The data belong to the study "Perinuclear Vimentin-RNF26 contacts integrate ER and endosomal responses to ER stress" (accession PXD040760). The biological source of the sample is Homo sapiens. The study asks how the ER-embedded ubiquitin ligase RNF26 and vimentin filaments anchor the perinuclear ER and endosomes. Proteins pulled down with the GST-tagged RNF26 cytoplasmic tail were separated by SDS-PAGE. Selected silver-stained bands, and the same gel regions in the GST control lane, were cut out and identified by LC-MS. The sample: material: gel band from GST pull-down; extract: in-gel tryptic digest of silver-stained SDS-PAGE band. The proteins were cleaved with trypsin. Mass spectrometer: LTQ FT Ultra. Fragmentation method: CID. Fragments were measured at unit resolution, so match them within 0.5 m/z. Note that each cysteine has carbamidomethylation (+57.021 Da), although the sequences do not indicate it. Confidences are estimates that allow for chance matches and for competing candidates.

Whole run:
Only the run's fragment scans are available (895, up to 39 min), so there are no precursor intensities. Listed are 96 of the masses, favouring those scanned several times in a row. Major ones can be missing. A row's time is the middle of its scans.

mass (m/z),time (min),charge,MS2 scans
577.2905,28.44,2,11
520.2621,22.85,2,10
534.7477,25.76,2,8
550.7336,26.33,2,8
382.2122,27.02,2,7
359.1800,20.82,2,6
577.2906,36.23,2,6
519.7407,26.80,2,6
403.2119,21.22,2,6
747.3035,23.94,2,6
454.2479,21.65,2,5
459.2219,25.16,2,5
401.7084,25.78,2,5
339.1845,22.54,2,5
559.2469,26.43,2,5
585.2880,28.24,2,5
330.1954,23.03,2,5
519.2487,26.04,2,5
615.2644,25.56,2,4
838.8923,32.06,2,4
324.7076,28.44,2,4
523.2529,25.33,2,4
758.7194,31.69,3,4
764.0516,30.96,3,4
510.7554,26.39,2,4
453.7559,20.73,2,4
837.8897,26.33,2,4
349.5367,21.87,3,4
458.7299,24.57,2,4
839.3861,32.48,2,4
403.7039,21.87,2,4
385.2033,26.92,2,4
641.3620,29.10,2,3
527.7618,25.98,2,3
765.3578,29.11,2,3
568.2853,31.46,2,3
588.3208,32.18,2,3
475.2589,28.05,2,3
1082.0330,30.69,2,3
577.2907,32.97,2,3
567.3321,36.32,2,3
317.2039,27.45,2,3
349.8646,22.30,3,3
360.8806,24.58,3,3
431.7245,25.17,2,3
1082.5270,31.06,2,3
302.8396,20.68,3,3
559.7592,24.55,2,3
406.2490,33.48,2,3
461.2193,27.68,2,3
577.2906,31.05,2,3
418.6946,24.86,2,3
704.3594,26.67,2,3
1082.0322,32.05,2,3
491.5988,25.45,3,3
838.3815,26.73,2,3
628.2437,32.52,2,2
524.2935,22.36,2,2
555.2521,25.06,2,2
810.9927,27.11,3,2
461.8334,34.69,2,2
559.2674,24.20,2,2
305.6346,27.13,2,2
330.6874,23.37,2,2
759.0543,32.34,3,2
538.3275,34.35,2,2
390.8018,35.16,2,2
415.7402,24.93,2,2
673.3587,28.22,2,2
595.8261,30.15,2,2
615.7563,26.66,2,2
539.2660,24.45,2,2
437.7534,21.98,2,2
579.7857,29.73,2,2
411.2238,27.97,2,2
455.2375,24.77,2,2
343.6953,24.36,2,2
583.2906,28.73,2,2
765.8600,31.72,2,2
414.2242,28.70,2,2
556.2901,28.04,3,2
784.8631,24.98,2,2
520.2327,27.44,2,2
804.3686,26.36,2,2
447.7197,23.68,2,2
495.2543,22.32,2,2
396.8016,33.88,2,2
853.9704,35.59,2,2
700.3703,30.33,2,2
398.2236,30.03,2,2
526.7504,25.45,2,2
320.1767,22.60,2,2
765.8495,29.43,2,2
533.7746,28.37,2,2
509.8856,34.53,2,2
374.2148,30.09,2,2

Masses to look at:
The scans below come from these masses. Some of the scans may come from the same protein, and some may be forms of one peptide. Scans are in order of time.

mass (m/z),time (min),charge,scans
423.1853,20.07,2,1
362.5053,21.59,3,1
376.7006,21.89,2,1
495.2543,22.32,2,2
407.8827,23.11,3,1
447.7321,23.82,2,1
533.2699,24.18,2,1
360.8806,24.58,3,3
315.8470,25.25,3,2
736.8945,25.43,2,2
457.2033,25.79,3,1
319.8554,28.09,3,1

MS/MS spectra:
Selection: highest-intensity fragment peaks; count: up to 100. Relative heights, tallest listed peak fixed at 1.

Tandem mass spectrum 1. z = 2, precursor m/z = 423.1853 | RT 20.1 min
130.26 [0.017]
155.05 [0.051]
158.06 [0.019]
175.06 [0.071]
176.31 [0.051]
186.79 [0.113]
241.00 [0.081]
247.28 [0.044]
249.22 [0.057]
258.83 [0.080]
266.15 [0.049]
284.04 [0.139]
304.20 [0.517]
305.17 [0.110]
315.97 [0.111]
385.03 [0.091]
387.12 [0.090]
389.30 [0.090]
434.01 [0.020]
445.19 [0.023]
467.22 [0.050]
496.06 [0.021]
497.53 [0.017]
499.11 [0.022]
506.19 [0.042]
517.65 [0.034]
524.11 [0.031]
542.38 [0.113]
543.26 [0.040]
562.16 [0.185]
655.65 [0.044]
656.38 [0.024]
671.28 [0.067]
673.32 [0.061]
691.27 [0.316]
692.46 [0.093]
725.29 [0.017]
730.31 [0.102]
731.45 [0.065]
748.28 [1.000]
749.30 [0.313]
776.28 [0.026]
Marked peaks:
- 175.06: y1
- 304.20: y2
- 562.16: y4
- 691.27: y5
- 748.28: y6
- 155.05: b2
- 284.04: b3
- 671.28: b6
- 158.06: y1-NH3
- 673.32: y5-H2O
- 730.31: y6-H2O
- 266.15: b3-H2O
- 524.11: b5-H2O
- 692.46: y5 M+1
- 749.30: y6 M+1
Likeliest peptide: PGEEEER
Estimated probability: 0.99
Could also be: none

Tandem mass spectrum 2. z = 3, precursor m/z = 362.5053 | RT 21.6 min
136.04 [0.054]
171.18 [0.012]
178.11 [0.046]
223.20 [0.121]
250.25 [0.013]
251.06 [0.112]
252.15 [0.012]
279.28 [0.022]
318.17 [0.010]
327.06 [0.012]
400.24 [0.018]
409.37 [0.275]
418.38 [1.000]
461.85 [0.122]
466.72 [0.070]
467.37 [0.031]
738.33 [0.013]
Marked peaks:
- 738.33: y7
- 418.38: y8++
- 279.28: y8+++
- 461.85: y9++
- 251.06: b2
- 409.37: y8-H2O++
- 223.20: a2 or b4++
Likeliest peptide: YSPPNADGHK
Estimated probability: 0.90
Could also be: none

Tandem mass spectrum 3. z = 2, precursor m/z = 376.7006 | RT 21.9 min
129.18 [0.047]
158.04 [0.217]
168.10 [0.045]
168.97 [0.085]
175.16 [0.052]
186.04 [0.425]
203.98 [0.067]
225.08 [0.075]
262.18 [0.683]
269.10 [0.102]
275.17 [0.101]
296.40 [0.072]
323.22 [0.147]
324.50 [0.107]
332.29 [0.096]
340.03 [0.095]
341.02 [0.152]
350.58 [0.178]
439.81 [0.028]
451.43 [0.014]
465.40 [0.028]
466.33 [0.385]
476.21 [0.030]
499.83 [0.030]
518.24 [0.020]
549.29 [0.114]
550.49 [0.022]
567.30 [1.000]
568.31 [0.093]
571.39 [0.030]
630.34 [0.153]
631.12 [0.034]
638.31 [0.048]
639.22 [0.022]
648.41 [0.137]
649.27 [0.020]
Marked peaks:
- 203.98: y2
- 466.33: y4
- 567.30: y5
- 638.31: y6
- 186.04: b2
- 168.10: b2-H2O
- 168.97: b2-NH3
- 269.10: b3-H2O
- 158.04: a2
- 549.29: b5 or y5-H2O
- 568.31: y5 M+1
- 639.22: y6 M+1
Likeliest peptide: NATVYGK
Estimated probability: 0.95
Could also be: none

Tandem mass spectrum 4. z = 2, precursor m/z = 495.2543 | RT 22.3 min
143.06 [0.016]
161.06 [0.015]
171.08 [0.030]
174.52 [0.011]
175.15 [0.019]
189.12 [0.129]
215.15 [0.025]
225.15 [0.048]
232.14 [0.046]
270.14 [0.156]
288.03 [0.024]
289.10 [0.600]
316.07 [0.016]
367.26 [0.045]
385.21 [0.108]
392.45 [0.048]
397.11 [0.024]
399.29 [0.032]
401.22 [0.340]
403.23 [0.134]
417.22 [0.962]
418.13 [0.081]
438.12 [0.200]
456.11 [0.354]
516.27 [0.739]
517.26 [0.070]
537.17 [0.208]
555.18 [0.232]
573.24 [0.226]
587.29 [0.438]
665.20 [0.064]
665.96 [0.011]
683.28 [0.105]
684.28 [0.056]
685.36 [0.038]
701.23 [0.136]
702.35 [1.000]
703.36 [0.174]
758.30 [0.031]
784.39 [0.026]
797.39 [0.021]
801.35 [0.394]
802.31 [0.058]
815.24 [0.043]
Marked peaks:
- 175.15: y1
- 232.14: y2
- 289.10: y3
- 417.22: y4
- 516.27: y5
- 587.29: y6
- 702.35: y7
- 801.35: y8
- 401.22: y8++
- 189.12: b2
- 288.03: b3
- 403.23: b4
- 573.24: b6
- 701.23: b7
- 758.30: b8
- 815.24: b9
- 215.15: y2-NH3
- 784.39: y8-NH3
- 171.08: b2-H2O
- 270.14: b3-H2O
- 385.21: b4-H2O
- 456.11: b5-H2O
- 555.18: b6-H2O
- 683.28: b7-H2O
- 797.39: b9-H2O
- 161.06: a2
- 418.13: y4 M+1
- 517.26: y5 M+1
- 703.36: y7 M+1
- 802.31: y8 M+1
Likeliest peptide: STVDAVQGGR
Estimated probability: 0.99
Could also be: none

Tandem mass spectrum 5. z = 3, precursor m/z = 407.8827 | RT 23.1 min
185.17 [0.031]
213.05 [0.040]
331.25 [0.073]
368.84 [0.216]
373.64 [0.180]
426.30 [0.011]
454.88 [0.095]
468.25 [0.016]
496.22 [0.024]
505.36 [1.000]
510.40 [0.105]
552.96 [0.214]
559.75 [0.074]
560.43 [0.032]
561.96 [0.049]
Marked peaks:
- 331.25: y2
- 368.84: y6++
- 454.88: y8++
- 505.36: y9++
- 561.96: y10++
- 213.05: b2
- 496.22: y9-H2O++
- 552.96: y10-H2O++
- 185.17: a2
Likeliest peptide: VLTGDYGQGRR
Estimated probability: 0.99
Could also be: none

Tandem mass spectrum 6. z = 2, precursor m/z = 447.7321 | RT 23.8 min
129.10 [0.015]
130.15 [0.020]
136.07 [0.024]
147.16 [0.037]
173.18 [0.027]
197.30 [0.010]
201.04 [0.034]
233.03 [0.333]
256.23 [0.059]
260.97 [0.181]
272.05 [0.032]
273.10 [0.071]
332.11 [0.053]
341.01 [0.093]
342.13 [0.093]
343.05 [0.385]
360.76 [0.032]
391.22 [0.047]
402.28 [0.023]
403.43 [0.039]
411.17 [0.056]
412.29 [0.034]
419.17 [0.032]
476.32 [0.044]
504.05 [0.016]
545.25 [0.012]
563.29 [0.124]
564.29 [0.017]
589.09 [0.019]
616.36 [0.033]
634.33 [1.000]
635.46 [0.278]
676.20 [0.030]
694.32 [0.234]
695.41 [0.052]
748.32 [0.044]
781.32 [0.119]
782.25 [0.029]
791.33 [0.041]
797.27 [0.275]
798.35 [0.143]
Marked peaks:
- 147.16: y1
- 476.32: y4
- 563.29: y5
- 634.33: y6
- 797.27: y7
- 260.97: b2
- 332.11: b3
- 419.17: b4
- 748.32: b7
- 129.10: y1-H2O
- 545.25: y5-H2O
- 616.36: y6-H2O
- 233.03: a2
- 391.22: a4
- 136.07: imm Y
- 564.29: y5 M+1
- 635.46: y6 M+1
- 798.35: y7 M+1
Likeliest peptide: PYASSLEK
Estimated probability: 0.99
Could also be: none

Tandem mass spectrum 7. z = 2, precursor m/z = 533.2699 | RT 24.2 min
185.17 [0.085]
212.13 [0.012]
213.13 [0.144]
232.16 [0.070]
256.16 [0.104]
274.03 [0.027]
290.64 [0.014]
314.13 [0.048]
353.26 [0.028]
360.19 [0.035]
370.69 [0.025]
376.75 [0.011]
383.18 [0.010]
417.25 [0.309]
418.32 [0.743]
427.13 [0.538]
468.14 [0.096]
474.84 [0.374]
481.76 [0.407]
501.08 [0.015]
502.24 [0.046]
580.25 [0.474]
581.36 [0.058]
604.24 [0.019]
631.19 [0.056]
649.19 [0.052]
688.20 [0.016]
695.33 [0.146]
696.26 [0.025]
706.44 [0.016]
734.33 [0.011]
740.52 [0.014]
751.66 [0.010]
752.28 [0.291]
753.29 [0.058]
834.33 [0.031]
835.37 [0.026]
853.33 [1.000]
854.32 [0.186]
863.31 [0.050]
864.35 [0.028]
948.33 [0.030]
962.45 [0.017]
Marked peaks:
- 232.16: y2
- 360.19: y3
- 417.25: y4
- 580.25: y5
- 695.33: y6
- 752.28: y7
- 853.33: y8
- 427.13: y8++
- 213.13: b2
- 314.13: b3
- 649.19: b6
- 834.33: b8
- 734.33: y7-H2O
- 418.32: y8-H2O++
- 948.33: y9-H2O
- 474.84: y9-H2O++
- 353.26: b4-H2O
- 468.14: b5-H2O
- 631.19: b6-H2O
- 185.17: a2
- 863.31: a9
- 581.36: y5 M+1
- 696.26: y6 M+1
- 753.29: y7 M+1
- 854.32: y8 M+1
Likeliest peptide: VLTGDYGQGR
Estimated probability: 0.99
Could also be: none

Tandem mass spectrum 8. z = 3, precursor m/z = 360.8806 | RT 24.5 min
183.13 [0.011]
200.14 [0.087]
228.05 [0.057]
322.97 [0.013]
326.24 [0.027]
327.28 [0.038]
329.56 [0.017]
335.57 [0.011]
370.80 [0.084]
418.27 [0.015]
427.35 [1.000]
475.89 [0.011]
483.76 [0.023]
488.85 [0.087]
Marked peaks:
- 370.80: y6++
- 427.35: y7++
- 483.76: y8++
- 228.05: b2
- 200.14: a2
Likeliest peptide: NLLSPQRPR
Estimated probability: 0.99
Could also be: none

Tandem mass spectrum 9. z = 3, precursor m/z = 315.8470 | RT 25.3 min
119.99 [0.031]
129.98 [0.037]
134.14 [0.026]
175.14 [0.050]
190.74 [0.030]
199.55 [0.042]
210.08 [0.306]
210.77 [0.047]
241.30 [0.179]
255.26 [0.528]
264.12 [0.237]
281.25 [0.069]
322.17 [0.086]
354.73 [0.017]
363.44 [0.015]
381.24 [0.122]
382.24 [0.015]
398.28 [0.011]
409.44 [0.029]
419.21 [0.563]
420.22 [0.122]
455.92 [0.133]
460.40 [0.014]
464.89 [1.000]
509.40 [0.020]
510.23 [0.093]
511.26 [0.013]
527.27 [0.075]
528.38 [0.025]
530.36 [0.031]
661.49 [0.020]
Marked peaks:
- 175.14: y1
- 322.17: y2
- 419.21: y3
- 210.08: y3++
- 409.44: y6++
- 398.28: b3
- 199.55: b3++
- 527.27: b4
- 264.12: b4++
- 381.24: b3-NH3
- 510.23: b4-NH3
- 255.26: b4-H2O++
- 119.99: imm F
- 382.24: b3-NH3 M+1
- 420.22: y3 M+1
- 511.26: b4-NH3 M+1
- 528.38: b4 M+1
Likeliest peptide: QRLEPFR
Estimated probability: 0.99
Could also be: none

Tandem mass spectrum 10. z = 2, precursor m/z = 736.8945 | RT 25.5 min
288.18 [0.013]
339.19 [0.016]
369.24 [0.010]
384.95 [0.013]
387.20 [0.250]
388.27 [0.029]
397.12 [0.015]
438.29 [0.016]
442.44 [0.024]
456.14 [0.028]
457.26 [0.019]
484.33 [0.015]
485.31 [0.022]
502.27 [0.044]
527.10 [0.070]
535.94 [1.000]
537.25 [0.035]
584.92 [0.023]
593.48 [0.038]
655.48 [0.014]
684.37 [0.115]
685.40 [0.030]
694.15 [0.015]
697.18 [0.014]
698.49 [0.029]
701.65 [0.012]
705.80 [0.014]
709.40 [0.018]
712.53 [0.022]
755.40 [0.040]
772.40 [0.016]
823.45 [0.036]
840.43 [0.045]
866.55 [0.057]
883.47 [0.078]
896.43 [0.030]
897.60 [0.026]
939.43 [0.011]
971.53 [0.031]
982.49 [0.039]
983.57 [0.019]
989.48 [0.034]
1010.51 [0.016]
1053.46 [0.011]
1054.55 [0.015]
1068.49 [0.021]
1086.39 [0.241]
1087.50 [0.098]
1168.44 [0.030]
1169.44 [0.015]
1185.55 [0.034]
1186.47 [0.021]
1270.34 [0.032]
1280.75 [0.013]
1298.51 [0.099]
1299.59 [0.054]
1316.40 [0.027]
Marked peaks:
- 387.20: y3
- 502.27: y4
- 535.94: y10++
- 971.53: b10
- 1086.39: b11
- 1298.51: b13
- 485.31: y4-NH3
- 755.40: y7-NH3
- 883.47: y8-NH3
- 982.49: y9-NH3
- 456.14: b5-H2O
- 1068.49: b11-H2O
- 684.37: y13-H2O++ or b7-NH3
- 388.27: y3 M+1
- 983.57: y9-NH3 M+1
- 1087.50: b11 M+1
- 1299.59: b13 M+1
Likeliest peptide: STVDAVQGGRDVLR
Estimated probability: 0.99
Could also be: none

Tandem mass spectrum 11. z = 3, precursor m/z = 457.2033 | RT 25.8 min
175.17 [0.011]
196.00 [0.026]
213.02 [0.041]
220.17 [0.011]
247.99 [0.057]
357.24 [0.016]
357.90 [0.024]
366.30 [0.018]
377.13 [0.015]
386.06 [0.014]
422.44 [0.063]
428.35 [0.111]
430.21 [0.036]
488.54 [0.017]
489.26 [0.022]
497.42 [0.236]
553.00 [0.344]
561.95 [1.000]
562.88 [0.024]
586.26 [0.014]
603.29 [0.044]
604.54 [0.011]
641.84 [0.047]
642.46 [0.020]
Marked peaks:
- 489.26: y3
- 603.29: y4
- 497.42: y7++
- 561.95: y8++
- 641.84: y9++
- 428.35: y9+++
- 247.99: b2
- 377.13: b3
- 553.00: y8-H2O++
Likeliest peptide: SCEDFQNWKR
Estimated probability: 0.99
Could also be: none

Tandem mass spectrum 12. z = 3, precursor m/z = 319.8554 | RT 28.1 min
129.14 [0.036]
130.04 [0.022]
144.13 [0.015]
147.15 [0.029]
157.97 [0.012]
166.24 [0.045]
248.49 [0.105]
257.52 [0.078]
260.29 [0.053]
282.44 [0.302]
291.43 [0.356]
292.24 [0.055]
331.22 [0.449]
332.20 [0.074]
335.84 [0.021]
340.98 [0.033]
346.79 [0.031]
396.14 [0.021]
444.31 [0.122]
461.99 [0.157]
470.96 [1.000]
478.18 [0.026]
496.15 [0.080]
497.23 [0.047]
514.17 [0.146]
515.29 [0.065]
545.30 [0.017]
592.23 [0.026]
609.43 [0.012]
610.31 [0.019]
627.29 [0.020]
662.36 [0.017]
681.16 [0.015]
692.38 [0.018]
Marked peaks:
- 147.15: y1
- 260.29: y2
- 331.22: y3
- 166.24: y3++
- 444.31: y4
- 692.38: y6
- 346.79: y6++
- 514.17: b4
- 257.52: b4++
- 627.29: b5
- 129.14: y1-H2O
- 396.14: b3-NH3
- 496.15: b4-H2O
- 248.49: b4-H2O++
- 515.29: b4 M+1
Likeliest peptide: QHFTIALK
Estimated probability: 0.99
Could also be: none

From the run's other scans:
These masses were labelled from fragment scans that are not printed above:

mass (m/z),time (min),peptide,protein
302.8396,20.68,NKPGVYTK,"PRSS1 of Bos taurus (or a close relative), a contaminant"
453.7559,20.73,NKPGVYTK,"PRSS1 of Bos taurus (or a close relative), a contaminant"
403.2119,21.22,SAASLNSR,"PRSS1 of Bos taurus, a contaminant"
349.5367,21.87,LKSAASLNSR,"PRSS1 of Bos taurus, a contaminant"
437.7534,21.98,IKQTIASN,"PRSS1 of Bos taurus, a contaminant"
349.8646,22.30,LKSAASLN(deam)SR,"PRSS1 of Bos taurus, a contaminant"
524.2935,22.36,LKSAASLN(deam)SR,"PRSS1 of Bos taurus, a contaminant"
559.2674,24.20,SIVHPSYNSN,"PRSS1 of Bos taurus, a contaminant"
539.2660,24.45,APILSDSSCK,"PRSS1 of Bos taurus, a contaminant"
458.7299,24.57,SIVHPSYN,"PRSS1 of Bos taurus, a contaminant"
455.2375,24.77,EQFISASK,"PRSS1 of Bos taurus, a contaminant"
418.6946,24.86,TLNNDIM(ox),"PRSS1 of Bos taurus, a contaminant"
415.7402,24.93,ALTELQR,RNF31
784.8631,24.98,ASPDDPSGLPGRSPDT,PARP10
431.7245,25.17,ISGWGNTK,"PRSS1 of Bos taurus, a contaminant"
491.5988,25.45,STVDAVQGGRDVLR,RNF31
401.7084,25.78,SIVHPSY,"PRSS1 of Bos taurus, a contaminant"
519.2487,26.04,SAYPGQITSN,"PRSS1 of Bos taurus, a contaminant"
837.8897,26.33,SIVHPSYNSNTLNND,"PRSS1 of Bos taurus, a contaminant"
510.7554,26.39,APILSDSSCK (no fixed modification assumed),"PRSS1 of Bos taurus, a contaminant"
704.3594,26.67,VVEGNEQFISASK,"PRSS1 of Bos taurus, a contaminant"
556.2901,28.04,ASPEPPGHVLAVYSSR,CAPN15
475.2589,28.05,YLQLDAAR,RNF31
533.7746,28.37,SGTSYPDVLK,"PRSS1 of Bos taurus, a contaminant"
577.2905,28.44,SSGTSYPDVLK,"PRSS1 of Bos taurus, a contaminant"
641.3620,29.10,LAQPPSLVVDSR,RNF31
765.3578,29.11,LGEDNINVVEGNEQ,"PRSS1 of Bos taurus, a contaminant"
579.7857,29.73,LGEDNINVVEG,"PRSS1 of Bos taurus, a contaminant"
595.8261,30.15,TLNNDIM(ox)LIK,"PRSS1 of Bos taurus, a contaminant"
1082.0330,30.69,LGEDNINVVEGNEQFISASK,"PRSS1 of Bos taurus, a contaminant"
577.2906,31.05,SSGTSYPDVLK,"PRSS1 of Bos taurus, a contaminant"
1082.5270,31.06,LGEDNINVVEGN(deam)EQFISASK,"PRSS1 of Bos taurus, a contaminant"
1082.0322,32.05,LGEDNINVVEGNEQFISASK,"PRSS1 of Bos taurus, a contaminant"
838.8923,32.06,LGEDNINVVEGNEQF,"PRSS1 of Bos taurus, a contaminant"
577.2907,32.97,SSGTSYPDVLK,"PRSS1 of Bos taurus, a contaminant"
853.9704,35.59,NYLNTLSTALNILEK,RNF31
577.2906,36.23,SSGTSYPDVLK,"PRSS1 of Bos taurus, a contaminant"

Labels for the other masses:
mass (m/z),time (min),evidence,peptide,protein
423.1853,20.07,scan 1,PGEEEER,RNF31
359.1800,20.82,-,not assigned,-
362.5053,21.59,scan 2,YSPPNADGHK,PARP10
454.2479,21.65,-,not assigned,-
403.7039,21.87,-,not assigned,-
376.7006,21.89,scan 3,NATVYGK,PARP10
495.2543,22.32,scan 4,STVDAVQGGR,RNF31
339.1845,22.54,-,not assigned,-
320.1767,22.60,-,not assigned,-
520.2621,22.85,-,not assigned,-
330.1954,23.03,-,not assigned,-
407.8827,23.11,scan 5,VLTGDYGQGRR,PARP10
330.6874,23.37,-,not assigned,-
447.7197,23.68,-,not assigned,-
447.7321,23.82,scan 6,PYASSLEK,RNF31
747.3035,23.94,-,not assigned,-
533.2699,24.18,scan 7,VLTGDYGQGR,PARP10
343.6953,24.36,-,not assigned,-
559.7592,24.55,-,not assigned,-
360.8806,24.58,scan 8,NLLSPQRPR,RNF31
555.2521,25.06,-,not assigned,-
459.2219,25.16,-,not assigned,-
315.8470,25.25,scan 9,QRLEPFR,RNF31
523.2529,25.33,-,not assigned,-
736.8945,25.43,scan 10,STVDAVQGGRDVLR,RNF31
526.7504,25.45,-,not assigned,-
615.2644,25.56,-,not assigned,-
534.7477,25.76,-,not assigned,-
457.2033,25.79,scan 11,SCEDFQNWKR,RNF31
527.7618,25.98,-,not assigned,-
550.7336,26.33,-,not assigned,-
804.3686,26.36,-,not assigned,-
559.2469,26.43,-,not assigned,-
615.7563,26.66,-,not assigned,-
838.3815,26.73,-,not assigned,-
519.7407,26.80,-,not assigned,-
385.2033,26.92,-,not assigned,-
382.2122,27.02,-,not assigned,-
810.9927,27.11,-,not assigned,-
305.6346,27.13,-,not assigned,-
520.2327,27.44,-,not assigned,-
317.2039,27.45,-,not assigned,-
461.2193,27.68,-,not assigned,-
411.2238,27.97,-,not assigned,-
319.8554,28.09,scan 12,QHFTIALK,RNF31
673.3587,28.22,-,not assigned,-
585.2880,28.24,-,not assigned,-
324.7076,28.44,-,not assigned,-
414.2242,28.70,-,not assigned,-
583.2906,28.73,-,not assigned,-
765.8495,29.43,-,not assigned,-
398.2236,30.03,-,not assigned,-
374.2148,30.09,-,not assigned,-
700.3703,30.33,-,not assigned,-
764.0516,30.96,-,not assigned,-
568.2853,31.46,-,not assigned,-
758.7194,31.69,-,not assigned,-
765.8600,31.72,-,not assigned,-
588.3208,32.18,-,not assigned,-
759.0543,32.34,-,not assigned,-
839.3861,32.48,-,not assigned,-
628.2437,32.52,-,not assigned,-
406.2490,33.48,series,"likely an ethoxylated polymer, one of a series with steps of C2H4O",-
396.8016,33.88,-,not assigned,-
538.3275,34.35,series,"likely an ethoxylated polymer, one of a series with steps of C2H4O",-
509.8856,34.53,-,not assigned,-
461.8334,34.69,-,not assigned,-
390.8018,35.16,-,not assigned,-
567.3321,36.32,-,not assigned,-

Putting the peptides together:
- Scans 1, 4, 6, 8, 9, 10, 11 and 12: 8 peptides of E3 ubiquitin-protein ligase RNF31 (RNF31, Q96EP0). These scans cover residues 2-8, 85-93, 107-120, 447-454, 615-621, 728-735 and 840-849 of its 1072 residues.
- Scans 2, 3, 5 and 7: 4 peptides of Protein mono-ADP-ribosyltransferase PARP10 (PARP10, Q53GL7). These scans cover residues 910-916, 932-941 and 948-958 of its 1025 residues.